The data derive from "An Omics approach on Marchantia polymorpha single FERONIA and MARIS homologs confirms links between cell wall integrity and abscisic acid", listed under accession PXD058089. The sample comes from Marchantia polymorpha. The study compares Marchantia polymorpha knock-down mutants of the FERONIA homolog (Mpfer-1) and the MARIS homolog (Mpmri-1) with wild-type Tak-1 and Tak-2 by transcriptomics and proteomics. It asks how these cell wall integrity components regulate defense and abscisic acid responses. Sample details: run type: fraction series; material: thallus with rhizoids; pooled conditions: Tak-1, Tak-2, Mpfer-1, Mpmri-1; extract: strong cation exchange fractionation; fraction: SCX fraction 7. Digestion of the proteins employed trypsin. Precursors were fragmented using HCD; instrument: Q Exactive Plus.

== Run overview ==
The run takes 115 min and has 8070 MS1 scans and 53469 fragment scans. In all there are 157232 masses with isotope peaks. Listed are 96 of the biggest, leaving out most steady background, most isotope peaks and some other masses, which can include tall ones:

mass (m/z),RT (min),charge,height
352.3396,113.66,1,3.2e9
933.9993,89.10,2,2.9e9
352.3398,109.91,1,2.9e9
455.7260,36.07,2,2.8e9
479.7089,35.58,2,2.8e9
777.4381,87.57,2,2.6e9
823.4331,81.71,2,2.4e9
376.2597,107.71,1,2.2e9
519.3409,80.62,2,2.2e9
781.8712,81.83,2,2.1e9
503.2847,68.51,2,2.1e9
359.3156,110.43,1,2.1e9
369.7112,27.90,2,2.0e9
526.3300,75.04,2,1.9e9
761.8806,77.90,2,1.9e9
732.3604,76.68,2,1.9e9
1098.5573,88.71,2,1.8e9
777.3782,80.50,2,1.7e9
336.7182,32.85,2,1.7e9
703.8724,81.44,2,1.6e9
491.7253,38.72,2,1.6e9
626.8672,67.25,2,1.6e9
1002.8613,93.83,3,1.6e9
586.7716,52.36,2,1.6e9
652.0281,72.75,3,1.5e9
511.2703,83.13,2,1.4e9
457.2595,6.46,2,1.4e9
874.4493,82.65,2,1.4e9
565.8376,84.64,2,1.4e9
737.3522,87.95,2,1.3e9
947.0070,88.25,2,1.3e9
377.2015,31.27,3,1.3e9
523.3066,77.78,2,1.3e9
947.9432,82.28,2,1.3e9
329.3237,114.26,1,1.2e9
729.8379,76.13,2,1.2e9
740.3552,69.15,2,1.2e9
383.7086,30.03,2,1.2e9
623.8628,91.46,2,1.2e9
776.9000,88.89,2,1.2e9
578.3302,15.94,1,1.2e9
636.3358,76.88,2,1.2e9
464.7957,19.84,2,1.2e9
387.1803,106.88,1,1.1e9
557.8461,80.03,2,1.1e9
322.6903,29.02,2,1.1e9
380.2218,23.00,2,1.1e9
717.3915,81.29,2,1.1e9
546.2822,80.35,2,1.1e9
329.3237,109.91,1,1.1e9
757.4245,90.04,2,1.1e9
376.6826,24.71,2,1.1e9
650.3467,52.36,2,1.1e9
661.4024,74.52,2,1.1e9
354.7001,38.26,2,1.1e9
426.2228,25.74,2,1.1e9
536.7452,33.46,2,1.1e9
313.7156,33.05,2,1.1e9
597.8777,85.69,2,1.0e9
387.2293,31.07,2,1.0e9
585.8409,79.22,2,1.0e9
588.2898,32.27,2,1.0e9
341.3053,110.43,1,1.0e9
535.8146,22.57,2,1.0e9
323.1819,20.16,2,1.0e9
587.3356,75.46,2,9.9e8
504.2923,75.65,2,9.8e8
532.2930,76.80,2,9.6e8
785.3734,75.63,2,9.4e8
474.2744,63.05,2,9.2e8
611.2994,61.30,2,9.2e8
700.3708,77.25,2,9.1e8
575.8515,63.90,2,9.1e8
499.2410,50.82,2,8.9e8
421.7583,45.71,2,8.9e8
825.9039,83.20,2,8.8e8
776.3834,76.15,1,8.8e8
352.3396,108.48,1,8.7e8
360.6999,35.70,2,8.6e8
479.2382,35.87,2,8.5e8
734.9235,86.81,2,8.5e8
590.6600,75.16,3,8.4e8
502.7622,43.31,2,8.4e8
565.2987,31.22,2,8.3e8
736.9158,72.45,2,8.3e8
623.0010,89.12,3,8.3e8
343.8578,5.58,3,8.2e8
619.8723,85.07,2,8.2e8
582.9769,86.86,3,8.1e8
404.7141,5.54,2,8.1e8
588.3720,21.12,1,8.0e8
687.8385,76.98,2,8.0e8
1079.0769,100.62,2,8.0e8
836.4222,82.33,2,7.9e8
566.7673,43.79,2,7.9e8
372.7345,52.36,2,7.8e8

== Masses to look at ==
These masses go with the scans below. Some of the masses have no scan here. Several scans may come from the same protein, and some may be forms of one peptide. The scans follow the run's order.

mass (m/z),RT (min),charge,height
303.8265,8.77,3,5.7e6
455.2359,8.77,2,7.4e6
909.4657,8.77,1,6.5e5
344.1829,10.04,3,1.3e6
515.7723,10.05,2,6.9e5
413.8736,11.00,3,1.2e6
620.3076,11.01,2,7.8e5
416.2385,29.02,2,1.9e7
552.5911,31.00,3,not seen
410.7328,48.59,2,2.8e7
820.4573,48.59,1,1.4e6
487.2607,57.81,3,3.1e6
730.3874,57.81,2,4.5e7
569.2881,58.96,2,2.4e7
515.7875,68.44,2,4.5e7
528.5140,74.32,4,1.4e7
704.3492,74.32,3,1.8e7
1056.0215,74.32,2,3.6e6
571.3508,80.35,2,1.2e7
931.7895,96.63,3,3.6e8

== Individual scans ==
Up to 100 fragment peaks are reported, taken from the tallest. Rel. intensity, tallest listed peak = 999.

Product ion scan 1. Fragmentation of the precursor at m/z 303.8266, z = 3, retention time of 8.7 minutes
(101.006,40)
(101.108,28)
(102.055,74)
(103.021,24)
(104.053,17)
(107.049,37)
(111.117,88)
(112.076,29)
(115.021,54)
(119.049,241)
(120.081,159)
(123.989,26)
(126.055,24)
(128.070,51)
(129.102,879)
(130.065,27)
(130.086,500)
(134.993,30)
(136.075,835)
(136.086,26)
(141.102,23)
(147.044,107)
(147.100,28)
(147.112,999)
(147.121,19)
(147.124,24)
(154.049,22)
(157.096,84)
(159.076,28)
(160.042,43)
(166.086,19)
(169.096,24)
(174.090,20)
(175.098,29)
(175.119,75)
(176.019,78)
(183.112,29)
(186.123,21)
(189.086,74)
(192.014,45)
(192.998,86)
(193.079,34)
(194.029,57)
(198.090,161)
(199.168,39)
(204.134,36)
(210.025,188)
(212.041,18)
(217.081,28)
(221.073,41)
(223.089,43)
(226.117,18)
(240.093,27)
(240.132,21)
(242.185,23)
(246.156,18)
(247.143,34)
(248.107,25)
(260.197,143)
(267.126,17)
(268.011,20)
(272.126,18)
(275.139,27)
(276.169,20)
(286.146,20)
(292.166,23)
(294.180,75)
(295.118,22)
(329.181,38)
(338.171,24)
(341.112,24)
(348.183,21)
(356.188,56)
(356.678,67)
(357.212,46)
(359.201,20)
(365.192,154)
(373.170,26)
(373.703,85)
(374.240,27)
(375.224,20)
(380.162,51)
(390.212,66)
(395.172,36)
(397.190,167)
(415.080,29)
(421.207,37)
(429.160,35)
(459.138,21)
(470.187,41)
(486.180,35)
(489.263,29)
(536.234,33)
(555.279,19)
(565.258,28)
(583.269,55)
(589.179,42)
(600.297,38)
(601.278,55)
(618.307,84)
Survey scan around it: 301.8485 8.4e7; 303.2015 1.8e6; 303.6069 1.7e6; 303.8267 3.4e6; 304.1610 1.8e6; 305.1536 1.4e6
Peak assignments: 147.11 -> y1, 260.20 -> y2, 374.24 -> y3, 489.26 -> y4, 618.31 -> y5, 373.70 -> y6++, 292.17 -> b2, 421.21 -> b3, 536.23 -> b4, 129.10 -> y1-H2O, 130.09 -> y1-NH3, 242.19 -> y2-H2O, 357.21 -> y3-NH3, 600.30 -> y5-H2O, 601.28 -> y5-NH3, 365.19 -> y6-NH3++, 275.14 -> b2-NH3, 373.17 -> KED internal, 101.11 -> immonium K, 102.06 -> immonium E, 136.08 -> immonium Y
Call: YKEDNLK (confidence 99%)
From: Patatin (AXG93_3943s1250, A0A176WD98)

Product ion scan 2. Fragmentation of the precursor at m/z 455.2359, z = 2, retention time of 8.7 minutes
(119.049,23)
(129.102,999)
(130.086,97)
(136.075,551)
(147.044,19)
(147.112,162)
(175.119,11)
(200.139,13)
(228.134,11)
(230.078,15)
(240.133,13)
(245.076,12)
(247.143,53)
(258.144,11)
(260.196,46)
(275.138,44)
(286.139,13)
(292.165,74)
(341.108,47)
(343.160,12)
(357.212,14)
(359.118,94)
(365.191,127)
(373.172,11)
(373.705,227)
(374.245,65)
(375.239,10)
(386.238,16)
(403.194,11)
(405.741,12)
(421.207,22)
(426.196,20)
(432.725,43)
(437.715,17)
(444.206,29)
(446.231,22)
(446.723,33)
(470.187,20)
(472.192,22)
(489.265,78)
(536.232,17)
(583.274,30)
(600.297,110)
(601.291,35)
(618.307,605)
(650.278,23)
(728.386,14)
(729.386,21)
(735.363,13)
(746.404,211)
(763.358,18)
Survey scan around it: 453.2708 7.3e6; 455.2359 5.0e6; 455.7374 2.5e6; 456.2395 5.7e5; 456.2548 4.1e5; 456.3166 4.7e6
Same neutral mass as scan 1, at another charge and at about the same time. Shared peaks include scan 1's b2, b3, b4, y1, y2, y4, y5 and y6++.
Peak assignments: 147.11 -> y1, 260.20 -> y2, 489.27 -> y4, 618.31 -> y5, 746.40 -> y6, 373.71 -> y6++, 292.17 -> b2, 421.21 -> b3, 536.23 -> b4, 650.28 -> b5, 763.36 -> b6, 129.10 -> y1-H2O, 130.09 -> y1-NH3, 357.21 -> y3-NH3, 600.30 -> y5-H2O, 728.39 -> y6-H2O, 365.19 -> y6-NH3++, 275.14 -> b2-NH3, 403.19 -> b3-H2O, 735.36 -> a6, 446.23 -> precursor-H2O++, 446.72 -> precursor-NH3++, 200.14 -> NL-CO internal, 228.13 -> NL internal, 230.08 -> DN internal, 240.13 -> KE-H2O internal, 245.08 -> ED internal, 258.14 -> KE internal, 341.11 -> EDN-H2O internal, 343.16 -> DNL internal, 359.12 -> EDN internal, 373.17 -> KED internal, 136.08 -> immonium Y
Call: YKEDNLK (confidence 99%)
From: Patatin (AXG93_3943s1250, A0A176WD98)

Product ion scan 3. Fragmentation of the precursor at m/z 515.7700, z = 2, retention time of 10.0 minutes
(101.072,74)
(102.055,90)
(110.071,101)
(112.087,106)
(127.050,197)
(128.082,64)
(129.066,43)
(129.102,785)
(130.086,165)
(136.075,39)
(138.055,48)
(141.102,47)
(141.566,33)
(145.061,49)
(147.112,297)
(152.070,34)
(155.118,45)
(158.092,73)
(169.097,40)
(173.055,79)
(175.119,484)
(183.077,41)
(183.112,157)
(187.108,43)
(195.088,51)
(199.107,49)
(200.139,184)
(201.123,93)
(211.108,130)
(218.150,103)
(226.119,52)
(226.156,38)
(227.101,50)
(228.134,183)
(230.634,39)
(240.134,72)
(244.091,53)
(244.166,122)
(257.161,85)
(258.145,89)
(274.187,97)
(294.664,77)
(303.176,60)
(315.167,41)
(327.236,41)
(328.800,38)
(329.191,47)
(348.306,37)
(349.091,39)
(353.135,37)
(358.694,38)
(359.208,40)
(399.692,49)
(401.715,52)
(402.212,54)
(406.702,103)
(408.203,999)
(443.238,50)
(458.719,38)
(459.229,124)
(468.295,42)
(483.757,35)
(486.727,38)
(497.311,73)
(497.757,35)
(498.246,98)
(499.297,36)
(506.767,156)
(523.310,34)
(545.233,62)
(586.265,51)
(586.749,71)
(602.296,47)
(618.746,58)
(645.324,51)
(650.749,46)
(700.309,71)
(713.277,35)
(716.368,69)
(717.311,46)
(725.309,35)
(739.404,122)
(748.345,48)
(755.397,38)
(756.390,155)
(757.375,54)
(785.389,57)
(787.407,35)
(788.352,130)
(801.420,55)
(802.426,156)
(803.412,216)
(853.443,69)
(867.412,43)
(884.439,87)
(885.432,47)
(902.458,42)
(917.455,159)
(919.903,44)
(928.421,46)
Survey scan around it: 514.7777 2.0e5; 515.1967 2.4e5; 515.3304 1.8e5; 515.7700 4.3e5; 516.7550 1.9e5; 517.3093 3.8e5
Peak assignments: 147.11 -> y1, 218.15 -> y2, 468.30 -> y4, 716.37 -> y6, 358.69 -> y6++, 803.41 -> y7, 402.21 -> y7++, 917.46 -> y8, 459.23 -> y8++, 228.13 -> b2, 315.17 -> b3, 700.31 -> b6, 884.44 -> b8, 129.10 -> y1-H2O, 130.09 -> y1-NH3, 201.12 -> y2-NH3, 785.39 -> y7-H2O, 211.11 -> b2-NH3, 545.23 -> b5-H2O, 867.41 -> b8-NH3, 200.14 -> a2, 506.77 -> precursor-H2O++, 110.07 -> immonium H
Call: INSTM[Oxidation]HIAK (confidence 99%)
From: Uncharacterized protein (AXG93_1953s1440, A0A176VQJ9)

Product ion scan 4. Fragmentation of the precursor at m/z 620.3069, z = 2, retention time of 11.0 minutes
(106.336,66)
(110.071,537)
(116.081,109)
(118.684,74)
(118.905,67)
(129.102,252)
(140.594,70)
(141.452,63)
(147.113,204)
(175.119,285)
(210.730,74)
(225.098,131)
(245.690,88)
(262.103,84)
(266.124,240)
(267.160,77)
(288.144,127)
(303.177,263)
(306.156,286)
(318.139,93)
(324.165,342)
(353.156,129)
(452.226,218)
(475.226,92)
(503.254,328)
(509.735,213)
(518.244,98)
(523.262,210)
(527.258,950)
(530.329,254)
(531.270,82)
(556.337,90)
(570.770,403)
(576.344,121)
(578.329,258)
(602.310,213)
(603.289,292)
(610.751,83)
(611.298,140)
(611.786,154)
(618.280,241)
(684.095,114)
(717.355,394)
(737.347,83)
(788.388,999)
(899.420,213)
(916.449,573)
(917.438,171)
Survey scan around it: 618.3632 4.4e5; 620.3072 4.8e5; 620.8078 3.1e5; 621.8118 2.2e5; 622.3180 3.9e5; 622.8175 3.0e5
Peak assignments: 175.12 -> y1, 303.18 -> y2, 503.25 -> y4, 618.28 -> y5, 717.36 -> y6, 788.39 -> y7, 916.45 -> y8, 527.26 -> y9++, 570.77 -> y10++, 324.17 -> b3, 452.23 -> b4, 523.26 -> b5, 737.35 -> b7, 899.42 -> y8-NH3, 518.24 -> y9-H2O++, 306.16 -> b3-H2O, 611.30 -> precursor-H2O++, 611.79 -> precursor-NH3++, 225.10 -> SH internal, 266.12 -> HQ internal, 353.16 -> SHQ internal, 110.07 -> immonium H
Call: VSHQAVDAEQR (confidence 99%)
From: Hpc2-related domain-containing protein (AXG93_3102s1120, A0A176WB11)

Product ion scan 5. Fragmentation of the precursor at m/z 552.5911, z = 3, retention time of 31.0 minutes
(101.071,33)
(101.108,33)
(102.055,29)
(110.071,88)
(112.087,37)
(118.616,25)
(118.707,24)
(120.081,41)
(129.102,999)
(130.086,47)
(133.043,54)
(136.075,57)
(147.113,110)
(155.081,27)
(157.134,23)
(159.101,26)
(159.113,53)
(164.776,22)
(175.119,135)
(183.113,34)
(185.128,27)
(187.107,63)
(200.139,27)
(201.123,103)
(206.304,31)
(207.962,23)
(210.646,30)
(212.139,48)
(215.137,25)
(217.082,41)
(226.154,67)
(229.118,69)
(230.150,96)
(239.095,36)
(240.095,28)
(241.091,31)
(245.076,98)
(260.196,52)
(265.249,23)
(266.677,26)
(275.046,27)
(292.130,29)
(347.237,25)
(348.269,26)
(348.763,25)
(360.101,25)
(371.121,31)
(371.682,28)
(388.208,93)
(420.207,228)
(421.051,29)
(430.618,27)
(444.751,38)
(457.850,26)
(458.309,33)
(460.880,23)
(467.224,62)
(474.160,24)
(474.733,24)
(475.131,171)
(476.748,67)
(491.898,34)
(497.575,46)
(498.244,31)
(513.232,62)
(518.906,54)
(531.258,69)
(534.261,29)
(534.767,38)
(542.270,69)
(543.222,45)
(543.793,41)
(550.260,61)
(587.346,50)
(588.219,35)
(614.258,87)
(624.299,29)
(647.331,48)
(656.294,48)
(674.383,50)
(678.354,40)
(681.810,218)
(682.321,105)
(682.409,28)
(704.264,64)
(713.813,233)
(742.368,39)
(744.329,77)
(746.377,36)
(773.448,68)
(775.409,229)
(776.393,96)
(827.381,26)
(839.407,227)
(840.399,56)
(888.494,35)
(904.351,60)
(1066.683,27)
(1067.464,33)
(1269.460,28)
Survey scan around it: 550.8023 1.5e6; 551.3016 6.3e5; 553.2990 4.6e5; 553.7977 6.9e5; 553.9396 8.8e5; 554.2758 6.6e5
Peak assignments: 175.12 -> y1, 467.22 -> y3, 614.26 -> y4, 371.68 -> y5++, 839.41 -> y6, 420.21 -> y6++, 476.75 -> y7++, 534.26 -> y8++, 656.29 -> y10++, 713.81 -> y11++, 518.91 -> y12+++, 230.15 -> b2, 704.26 -> b6, 550.26 -> y4-CH4SO, 678.35 -> y5-CH4SO, 775.41 -> y6-CH4SO, 388.21 -> y6-CH4SO++, 888.49 -> y7-CH4SO, 444.75 -> y7-CH4SO++, 624.30 -> y10-CH4SO++, 681.81 -> y11-CH4SO++, 212.14 -> b2-H2O, 531.26 -> precursor-CH4SO+++, 360.10 -> DED internal, 475.13 -> DEDD internal, 101.11 -> immonium K, 102.06 -> immonium E, 112.09 -> immonium R-NH3, 136.08 -> immonium Y, 534.77 -> y8++ isotope
Call: TKDEDDIPKM[Oxidation]YER (confidence 99%)
From: Transmembrane 9 superfamily member (Mp_4g15200, A0AAF6BA44)

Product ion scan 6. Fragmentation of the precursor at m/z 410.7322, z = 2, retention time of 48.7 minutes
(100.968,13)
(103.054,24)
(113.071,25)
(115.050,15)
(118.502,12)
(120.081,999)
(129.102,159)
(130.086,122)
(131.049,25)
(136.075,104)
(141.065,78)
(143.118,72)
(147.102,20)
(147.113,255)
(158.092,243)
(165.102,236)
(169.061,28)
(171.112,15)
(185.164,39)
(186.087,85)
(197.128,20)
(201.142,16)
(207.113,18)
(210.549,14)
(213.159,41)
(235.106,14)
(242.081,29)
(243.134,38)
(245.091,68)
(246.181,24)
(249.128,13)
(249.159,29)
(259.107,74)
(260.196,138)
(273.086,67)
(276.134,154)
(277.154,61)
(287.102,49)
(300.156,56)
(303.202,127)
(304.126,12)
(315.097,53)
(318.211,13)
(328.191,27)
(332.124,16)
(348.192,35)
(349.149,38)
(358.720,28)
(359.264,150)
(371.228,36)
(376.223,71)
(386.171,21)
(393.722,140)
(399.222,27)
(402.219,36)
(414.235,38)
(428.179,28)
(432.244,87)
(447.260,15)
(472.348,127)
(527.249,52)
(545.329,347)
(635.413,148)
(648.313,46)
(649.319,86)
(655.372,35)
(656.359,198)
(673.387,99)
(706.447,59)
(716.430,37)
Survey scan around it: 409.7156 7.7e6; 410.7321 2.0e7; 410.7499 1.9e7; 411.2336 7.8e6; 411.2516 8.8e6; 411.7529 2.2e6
Peak assignments: 147.11 -> y1, 246.18 -> y2, 303.20 -> y3, 432.24 -> y4, 545.33 -> y5, 673.39 -> y6, 276.13 -> b2, 129.10 -> y1-H2O, 130.09 -> y1-NH3, 414.24 -> y4-H2O, 655.37 -> y6-H2O, 656.36 -> y6-NH3, 328.19 -> y6-H2O++, 259.11 -> b2-NH3, 402.22 -> precursor-NH3++, 243.13 -> IE internal, 300.16 -> IEG internal, 399.22 -> IEGV internal, 120.08 -> immonium F
Call: FQIEGVK (confidence 99%)
From: Patatin (AXG93_3943s1250, A0A176WD98)
Likely co-fragmented peptide: NAYIVIK (2+), giving 186.09 -> b2, 260.20 -> y2, 349.15 -> b3, 359.26 -> y3, 472.35 -> y4, 635.41 -> y5, 706.45 -> y6

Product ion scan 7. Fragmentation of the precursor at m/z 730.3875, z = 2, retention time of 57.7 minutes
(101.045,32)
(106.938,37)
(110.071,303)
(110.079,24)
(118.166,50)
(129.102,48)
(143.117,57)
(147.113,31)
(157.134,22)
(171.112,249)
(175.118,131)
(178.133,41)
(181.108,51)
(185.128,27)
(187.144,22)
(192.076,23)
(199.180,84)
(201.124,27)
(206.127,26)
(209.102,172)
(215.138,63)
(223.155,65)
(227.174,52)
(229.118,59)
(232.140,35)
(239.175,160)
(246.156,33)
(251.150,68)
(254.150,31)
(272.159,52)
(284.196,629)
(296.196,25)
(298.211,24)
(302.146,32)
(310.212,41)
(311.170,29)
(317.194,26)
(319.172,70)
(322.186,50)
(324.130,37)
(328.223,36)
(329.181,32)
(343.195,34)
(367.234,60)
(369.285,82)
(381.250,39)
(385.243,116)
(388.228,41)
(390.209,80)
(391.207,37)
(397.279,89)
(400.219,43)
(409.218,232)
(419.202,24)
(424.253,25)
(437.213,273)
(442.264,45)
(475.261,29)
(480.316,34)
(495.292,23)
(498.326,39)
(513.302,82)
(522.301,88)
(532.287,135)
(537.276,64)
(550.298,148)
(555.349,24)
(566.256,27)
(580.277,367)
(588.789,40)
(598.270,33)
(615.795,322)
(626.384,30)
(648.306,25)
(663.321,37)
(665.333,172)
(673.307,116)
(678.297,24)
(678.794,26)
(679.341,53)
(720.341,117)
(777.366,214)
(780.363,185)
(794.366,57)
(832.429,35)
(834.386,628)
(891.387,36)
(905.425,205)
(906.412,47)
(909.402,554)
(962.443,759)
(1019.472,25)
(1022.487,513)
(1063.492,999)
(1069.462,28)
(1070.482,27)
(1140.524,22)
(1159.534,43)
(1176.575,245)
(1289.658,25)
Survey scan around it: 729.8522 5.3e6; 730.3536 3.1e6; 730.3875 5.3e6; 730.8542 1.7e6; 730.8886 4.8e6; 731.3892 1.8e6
Peak assignments: 175.12 -> y1, 246.16 -> y2, 317.19 -> y3, 388.23 -> y4, 475.26 -> y5, 532.29 -> y6, 663.32 -> y7, 720.34 -> y8, 777.37 -> y9, 834.39 -> y10, 905.43 -> y11, 962.44 -> y12, 1063.49 -> y13, 1176.58 -> y14, 588.79 -> y14++, 1289.66 -> y15, 171.11 -> b2, 284.20 -> b3, 397.28 -> b4, 498.33 -> b5, 555.35 -> b6, 626.38 -> b7, 580.28 -> y14-NH3++, 480.32 -> b5-H2O, 143.12 -> a2, 369.29 -> a4, 157.13 -> AI-CO internal, 185.13 -> AI internal, 187.14 -> IT-CO internal, 199.18 -> II-CO internal, 215.14 -> IT internal, 227.17 -> II internal, 254.15 -> ITG-H2O internal, 272.16 -> ITG internal, 298.21 -> AII internal, 310.21 -> IIT-H2O internal, 328.22 -> IIT internal, 343.20 -> ITGA internal, 385.24 -> IITG internal
Call: VAIITGAGGGMGSAAAR (confidence 99%)
From: Uncharacterized protein (AXG93_1953s1440, A0A176VQJ9)
Likely co-fragmented peptide: LDAHLEDQFASGR (2+), giving 229.12 -> b2, 232.14 -> y2, 319.17 -> y3, 390.21 -> y4, 437.21 -> b4, 537.28 -> y5, 550.30 -> b5, 665.33 -> y6, 679.34 -> b6, 780.36 -> y7, 794.37 -> b7, 909.40 -> y8, 1022.49 -> y9, 1140.52 -> b10

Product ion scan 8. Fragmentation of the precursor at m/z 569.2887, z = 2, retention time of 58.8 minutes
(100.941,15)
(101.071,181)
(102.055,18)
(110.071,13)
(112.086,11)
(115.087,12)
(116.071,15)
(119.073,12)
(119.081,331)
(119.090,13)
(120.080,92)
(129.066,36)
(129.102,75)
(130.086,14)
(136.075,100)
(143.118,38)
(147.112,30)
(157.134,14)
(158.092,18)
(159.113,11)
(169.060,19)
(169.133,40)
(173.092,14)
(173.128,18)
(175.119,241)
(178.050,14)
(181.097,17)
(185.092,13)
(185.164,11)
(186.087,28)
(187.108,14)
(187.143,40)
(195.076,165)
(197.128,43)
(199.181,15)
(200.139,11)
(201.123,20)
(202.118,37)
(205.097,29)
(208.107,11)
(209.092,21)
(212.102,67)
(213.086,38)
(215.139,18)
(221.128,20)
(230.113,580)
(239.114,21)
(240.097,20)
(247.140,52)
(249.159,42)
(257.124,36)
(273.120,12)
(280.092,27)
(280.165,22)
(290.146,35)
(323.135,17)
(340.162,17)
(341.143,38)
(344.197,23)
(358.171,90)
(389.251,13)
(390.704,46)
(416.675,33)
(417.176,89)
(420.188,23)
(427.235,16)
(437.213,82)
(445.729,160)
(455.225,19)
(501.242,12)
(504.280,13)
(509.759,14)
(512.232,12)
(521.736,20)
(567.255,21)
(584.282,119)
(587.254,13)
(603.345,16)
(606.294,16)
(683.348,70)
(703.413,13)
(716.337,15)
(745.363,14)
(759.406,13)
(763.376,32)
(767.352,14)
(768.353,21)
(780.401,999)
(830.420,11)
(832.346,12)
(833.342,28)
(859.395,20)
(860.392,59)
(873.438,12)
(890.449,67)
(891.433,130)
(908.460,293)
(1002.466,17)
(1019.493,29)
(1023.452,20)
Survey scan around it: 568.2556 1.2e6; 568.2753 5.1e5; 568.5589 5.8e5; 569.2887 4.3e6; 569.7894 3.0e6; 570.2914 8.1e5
Peak assignments: 175.12 -> y1, 290.15 -> y2, 437.21 -> y3, 584.28 -> y4, 683.35 -> y5, 780.40 -> y6, 390.70 -> y6++, 908.46 -> y7, 230.11 -> b2, 358.17 -> b3, 455.23 -> b4, 158.09 -> y1-NH3, 273.12 -> y2-NH3, 420.19 -> y3-NH3, 567.26 -> y4-NH3, 763.38 -> y6-NH3, 890.45 -> y7-H2O, 891.43 -> y7-NH3, 445.73 -> y7-H2O++, 1019.49 -> y8-NH3, 509.76 -> y8-H2O++, 212.10 -> b2-H2O, 213.09 -> b2-NH3, 340.16 -> b3-H2O, 341.14 -> b3-NH3, 830.42 -> b7-H2O, 202.12 -> a2, 169.13 -> PV-CO internal, 197.13 -> PV internal, 257.12 -> QQ internal, 344.20 -> PVF internal, 606.29 -> PVFFD internal, 101.07 -> immonium Q, 112.09 -> immonium R-NH3, 120.08 -> immonium F
Call: TQQPVFFDR (confidence 99%)
From: Patatin (AXG93_3943s1250, A0A176WD98)

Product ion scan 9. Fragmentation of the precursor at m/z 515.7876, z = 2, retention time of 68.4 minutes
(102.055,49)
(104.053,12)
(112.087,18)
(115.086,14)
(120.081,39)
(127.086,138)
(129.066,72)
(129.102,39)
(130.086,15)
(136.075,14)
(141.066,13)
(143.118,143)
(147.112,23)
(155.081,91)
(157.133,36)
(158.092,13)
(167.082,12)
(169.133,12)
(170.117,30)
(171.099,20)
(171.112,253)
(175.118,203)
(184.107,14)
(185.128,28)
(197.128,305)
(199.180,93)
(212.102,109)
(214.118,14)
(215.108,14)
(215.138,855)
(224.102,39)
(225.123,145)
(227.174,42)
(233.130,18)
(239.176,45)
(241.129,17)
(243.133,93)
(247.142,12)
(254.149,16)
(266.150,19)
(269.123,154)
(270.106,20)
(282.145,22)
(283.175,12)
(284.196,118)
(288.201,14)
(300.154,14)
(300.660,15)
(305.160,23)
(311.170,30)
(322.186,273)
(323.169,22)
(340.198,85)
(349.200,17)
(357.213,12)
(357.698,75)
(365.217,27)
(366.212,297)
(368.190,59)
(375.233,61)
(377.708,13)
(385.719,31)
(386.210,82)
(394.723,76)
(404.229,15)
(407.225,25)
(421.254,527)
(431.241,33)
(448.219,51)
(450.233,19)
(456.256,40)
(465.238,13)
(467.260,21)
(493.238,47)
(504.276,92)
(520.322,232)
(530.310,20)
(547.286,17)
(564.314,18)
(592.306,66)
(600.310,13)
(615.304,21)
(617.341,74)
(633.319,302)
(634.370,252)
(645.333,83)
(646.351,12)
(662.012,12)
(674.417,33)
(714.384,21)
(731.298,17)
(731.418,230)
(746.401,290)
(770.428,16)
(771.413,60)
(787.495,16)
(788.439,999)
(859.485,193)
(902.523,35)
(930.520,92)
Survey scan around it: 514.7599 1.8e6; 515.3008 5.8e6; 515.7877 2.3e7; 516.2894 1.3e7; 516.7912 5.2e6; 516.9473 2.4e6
Peak assignments: 175.12 -> y1, 322.19 -> y2, 421.25 -> y3, 520.32 -> y4, 634.37 -> y5, 731.42 -> y6, 366.21 -> y6++, 788.44 -> y7, 394.72 -> y7++, 243.13 -> b2, 300.15 -> b3, 158.09 -> y1-NH3, 305.16 -> y2-NH3, 404.23 -> y3-NH3, 617.34 -> y5-NH3, 357.70 -> y6-NH3++, 771.41 -> y7-NH3, 386.21 -> y7-NH3++, 225.12 -> b2-H2O, 282.15 -> b3-H2O, 493.24 -> b5-H2O, 592.31 -> b6-H2O, 102.06 -> a1, 215.14 -> a2, 127.09 -> GP-CO internal, 155.08 -> GP internal, 184.11 -> PN-CO internal, 212.10 -> PN internal, 214.12 -> NV internal, 247.14 -> VF internal, 269.12 -> GPN internal, 311.17 -> PNV internal, 368.19 -> GPNV internal, 112.09 -> immonium R-NH3, 120.08 -> immonium F
Call: EIGPNVVFR (confidence 99%)
From: Uncharacterized protein (AXG93_1953s1440, A0A176VQJ9)
Likely co-fragmented peptide: VALLEESLR (2+), giving 171.11 -> b2, 284.20 -> b3, 288.20 -> y2, 375.23 -> y3, 504.28 -> y4, 633.32 -> y5, 746.40 -> y6, 859.49 -> y7, 930.52 -> y8

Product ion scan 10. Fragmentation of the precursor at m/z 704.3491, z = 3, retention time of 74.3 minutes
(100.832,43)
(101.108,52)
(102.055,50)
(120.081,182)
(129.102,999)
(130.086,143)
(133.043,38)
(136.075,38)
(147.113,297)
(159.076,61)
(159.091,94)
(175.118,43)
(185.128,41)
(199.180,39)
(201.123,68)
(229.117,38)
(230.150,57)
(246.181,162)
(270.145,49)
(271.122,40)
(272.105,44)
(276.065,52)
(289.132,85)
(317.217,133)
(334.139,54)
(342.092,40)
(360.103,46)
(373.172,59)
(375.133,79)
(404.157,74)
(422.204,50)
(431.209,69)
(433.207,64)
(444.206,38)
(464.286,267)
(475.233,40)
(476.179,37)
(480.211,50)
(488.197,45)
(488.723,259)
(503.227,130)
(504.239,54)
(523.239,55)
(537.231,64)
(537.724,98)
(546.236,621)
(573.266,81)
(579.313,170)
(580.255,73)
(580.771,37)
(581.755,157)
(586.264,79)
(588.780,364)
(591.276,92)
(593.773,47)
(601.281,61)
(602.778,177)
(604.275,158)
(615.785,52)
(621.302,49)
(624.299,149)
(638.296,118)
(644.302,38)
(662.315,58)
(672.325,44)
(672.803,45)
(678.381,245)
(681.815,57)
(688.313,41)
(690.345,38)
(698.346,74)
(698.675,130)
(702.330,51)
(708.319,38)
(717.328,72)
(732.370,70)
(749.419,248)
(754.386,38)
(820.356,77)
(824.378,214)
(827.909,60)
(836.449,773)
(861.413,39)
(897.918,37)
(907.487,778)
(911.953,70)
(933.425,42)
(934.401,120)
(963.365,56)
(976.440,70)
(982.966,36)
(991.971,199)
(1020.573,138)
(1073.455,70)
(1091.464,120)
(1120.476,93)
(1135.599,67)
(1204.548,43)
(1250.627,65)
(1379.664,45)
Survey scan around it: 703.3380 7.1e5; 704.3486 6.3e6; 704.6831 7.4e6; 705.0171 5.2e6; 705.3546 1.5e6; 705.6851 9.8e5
Peak assignments: 147.11 -> y1, 246.18 -> y2, 317.22 -> y3, 464.29 -> y4, 579.31 -> y5, 678.38 -> y6, 749.42 -> y7, 836.45 -> y8, 907.49 -> y9, 1020.57 -> y10, 1135.60 -> y11, 1250.63 -> y12, 1379.66 -> y13, 754.39 -> y14++, 911.95 -> y17++, 991.97 -> y18++, 289.13 -> b2, 404.16 -> b3, 503.23 -> b4, 604.28 -> b5, 732.37 -> b6, 861.41 -> b7, 431.21 -> b7++, 976.44 -> b8, 488.72 -> b8++, 1091.46 -> b9, 546.24 -> b9++, 1204.55 -> b10, 602.78 -> b10++, 638.30 -> b11++, 681.82 -> b12++, 717.33 -> b13++, 824.38 -> b15++, 897.92 -> b16++, 933.43 -> b17++, 982.97 -> b18++, 129.10 -> y1-H2O, 130.09 -> y1-NH3, 271.12 -> b2-H2O, 272.11 -> b2-NH3, 586.26 -> b5-H2O, 422.20 -> b7-H2O++, 480.21 -> b8-NH3++, 1073.46 -> b9-H2O, 537.23 -> b9-H2O++, 537.72 -> b9-NH3++, 593.77 -> b10-H2O++, 672.80 -> b12-H2O++, 708.32 -> b13-H2O++, 101.11 -> a1, 475.23 -> a4, 698.35 -> precursor-H2O+++, 698.68 -> precursor-NH3+++, 159.08 -> AS internal, 185.13 -> IA internal, 201.12 -> VT internal, 229.12 -> DI internal, 230.15 -> TK internal, 276.07 -> C[Carbamidomethyl]D internal, 334.14 -> DFA internal, 342.09 -> EDD-H2O internal, 360.10 -> EDD internal, 373.17 -> KED internal, 375.13 -> C[Carbamidomethyl]DV internal, 433.21 -> AVDF internal, 476.18 -> C[Carbamidomethyl]DVT internal, 488.20 -> KEDD internal, 102.06 -> immonium E, 120.08 -> immonium F, 133.04 -> immonium C(cam)
Call: KC[Carbamidomethyl]DVTKEDDIASAVDFAVK (confidence 99%)
From: Uncharacterized protein (AXG93_1953s1440, A0A176VQJ9)

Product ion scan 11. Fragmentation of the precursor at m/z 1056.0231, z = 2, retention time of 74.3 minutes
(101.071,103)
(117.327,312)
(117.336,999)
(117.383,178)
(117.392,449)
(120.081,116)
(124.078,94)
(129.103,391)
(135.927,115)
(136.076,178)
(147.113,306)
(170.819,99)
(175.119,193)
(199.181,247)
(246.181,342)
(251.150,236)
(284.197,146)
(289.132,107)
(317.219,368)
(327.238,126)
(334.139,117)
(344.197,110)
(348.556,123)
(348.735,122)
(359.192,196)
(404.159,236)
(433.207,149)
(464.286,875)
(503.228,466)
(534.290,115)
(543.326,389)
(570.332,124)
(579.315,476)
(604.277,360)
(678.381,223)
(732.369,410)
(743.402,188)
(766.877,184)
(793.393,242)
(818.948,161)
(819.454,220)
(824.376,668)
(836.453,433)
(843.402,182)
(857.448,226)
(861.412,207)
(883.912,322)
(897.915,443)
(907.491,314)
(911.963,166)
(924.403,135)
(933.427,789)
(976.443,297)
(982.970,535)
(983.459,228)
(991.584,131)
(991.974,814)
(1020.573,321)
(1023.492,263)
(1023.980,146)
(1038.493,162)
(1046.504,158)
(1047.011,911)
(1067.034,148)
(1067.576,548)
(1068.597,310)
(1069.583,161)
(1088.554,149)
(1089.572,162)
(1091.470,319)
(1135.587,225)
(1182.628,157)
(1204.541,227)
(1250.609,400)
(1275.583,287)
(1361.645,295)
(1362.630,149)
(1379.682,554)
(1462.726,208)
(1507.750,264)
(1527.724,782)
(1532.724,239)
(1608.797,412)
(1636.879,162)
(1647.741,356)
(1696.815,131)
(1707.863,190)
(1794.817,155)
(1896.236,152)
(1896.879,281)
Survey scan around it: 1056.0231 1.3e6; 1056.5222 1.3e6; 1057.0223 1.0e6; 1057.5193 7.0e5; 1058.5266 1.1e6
Same neutral mass as scan 10, at another charge and at about the same time. Shared peaks include that scan's y8, y9, y10, y11, y12, y13, y17++ and y18++.
Peak assignments: 147.11 -> y1, 246.18 -> y2, 317.22 -> y3, 464.29 -> y4, 579.32 -> y5, 678.38 -> y6, 836.45 -> y8, 907.49 -> y9, 1020.57 -> y10, 1135.59 -> y11, 1250.61 -> y12, 1379.68 -> y13, 1507.75 -> y14, 1608.80 -> y15, 1707.86 -> y16, 911.96 -> y17++, 991.97 -> y18++, 289.13 -> b2, 404.16 -> b3, 503.23 -> b4, 604.28 -> b5, 732.37 -> b6, 861.41 -> b7, 976.44 -> b8, 1091.47 -> b9, 1204.54 -> b10, 1275.58 -> b11, 1362.63 -> b12, 1532.72 -> b14, 766.88 -> b14++, 1647.74 -> b15, 824.38 -> b15++, 1794.82 -> b16, 897.92 -> b16++, 933.43 -> b17++, 982.97 -> b18++, 129.10 -> y1-H2O, 1361.65 -> y13-H2O, 983.46 -> y18-NH3++, 843.40 -> b7-H2O, 1047.01 -> precursor-H2O++, 334.14 -> DFA internal, 359.19 -> TKE internal, 433.21 -> AVDF internal, 120.08 -> immonium F
Call: KC[Carbamidomethyl]DVTKEDDIASAVDFAVK (confidence 99%)
From: Uncharacterized protein (AXG93_1953s1440, A0A176VQJ9)

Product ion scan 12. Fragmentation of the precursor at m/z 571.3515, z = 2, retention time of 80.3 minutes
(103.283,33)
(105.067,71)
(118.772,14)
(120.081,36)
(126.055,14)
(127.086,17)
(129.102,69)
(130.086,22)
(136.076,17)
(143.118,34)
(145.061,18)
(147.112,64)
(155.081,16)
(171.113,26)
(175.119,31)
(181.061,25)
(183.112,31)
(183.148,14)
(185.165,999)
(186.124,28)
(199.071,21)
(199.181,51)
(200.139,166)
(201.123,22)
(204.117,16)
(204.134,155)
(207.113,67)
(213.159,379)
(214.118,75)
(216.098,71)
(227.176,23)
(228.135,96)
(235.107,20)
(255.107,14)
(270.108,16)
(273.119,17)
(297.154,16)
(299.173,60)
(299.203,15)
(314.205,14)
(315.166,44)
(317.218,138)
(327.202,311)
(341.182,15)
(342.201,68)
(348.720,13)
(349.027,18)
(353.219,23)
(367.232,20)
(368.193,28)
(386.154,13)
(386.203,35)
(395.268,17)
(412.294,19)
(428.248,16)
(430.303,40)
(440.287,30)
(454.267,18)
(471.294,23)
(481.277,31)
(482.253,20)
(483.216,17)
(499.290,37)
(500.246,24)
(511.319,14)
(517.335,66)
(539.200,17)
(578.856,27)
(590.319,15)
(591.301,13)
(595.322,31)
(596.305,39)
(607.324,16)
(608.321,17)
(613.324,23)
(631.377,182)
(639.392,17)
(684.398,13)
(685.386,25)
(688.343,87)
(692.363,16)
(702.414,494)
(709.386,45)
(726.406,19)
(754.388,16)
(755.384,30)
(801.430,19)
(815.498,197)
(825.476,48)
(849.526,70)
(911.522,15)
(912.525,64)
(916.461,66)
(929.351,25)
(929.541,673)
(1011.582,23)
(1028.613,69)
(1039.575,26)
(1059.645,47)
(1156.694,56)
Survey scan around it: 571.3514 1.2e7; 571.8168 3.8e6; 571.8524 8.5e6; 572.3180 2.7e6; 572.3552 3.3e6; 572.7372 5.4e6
Peak assignments: 147.11 -> y1, 204.13 -> y2, 317.22 -> y3, 430.30 -> y4, 517.34 -> y5, 631.38 -> y6, 702.41 -> y7, 815.50 -> y8, 929.54 -> y9, 1028.61 -> y10, 213.16 -> b2, 327.20 -> b3, 440.29 -> b4, 511.32 -> b5, 825.48 -> b8, 129.10 -> y1-H2O, 130.09 -> y1-NH3, 186.12 -> y2-H2O, 412.29 -> y4-H2O, 684.40 -> y7-H2O, 685.39 -> y7-NH3, 1011.58 -> y10-NH3, 185.17 -> a2, 143.12 -> LG-CO internal, 171.11 -> LG internal, 183.11 -> SL-H2O internal, 200.14 -> NL-CO internal, 201.12 -> SL internal, 214.12 -> VN internal, 228.14 -> NL internal, 255.11 -> ANS-H2O internal, 273.12 -> ANS internal, 297.15 -> NSL-H2O internal, 299.17 -> NLA internal, 314.21 -> SLL internal, 315.17 -> NSL internal, 386.20 -> LANS internal, 428.25 -> NSLL internal
Call: LVNLANSLLGK (confidence 99%)
From: Patatin (AXG93_3943s1250, A0A176WD98)
Likely co-fragmented peptide: LIDLPGMEVR (2+), giving 175.12 -> y1, 227.18 -> b2, 342.20 -> b3, 688.34 -> y6, 801.43 -> y7, 916.46 -> y8

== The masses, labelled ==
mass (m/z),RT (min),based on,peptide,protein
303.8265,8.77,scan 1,YKEDNLK,Patatin (A0A176WD98)
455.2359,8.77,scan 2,YKEDNLK,Patatin (A0A176WD98)
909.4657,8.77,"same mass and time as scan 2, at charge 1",YKEDNLK,Patatin (A0A176WD98)
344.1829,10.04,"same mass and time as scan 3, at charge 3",INSTM[Oxidation]HIAK,Uncharacterized protein (A0A176VQJ9)
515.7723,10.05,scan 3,INSTM[Oxidation]HIAK,Uncharacterized protein (A0A176VQJ9)
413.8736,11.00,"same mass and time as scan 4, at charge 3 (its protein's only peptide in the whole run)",VSHQAVDAEQR,Hpc2-related domain-containing protein (A0A176WB11) (rests on one peptide)
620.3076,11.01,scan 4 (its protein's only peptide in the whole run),VSHQAVDAEQR,Hpc2-related domain-containing protein (A0A176WB11) (rests on one peptide)
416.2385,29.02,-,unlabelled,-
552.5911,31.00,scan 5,TKDEDDIPKM[Oxidation]YER,Transmembrane 9 superfamily member (A0AAF6BA44)
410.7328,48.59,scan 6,FQIEGVK,Patatin (A0A176WD98)
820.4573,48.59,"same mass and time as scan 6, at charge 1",FQIEGVK,Patatin (A0A176WD98)
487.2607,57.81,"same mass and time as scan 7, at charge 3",VAIITGAGGGMGSAAAR,Uncharacterized protein (A0A176VQJ9)
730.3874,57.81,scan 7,VAIITGAGGGMGSAAAR,Uncharacterized protein (A0A176VQJ9)
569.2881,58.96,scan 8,TQQPVFFDR,Patatin (A0A176WD98)
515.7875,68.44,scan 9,EIGPNVVFR,Uncharacterized protein (A0A176VQJ9)
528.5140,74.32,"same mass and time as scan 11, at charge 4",KC[Carbamidomethyl]DVTKEDDIASAVDFAVK,Uncharacterized protein (A0A176VQJ9)
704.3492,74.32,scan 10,KC[Carbamidomethyl]DVTKEDDIASAVDFAVK,Uncharacterized protein (A0A176VQJ9)
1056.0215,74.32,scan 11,KC[Carbamidomethyl]DVTKEDDIASAVDFAVK,Uncharacterized protein (A0A176VQJ9)
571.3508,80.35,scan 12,LVNLANSLLGK,Patatin (A0A176WD98)
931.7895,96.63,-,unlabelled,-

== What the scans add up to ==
- Scans 1, 2, 6, 8 and 12: 4 peptides of Patatin (AXG93_3943s1250, A0A176WD98). These scans cover residues 128-134, 162-170, 315-321 and 350-360 of its 400 residues.
- Scans 3, 7, 9, 10 and 11: 4 peptides of Uncharacterized protein (AXG93_1953s1440, A0A176VQJ9). These scans cover residues 47-63, 88-115 and 265-273 of its 308 residues.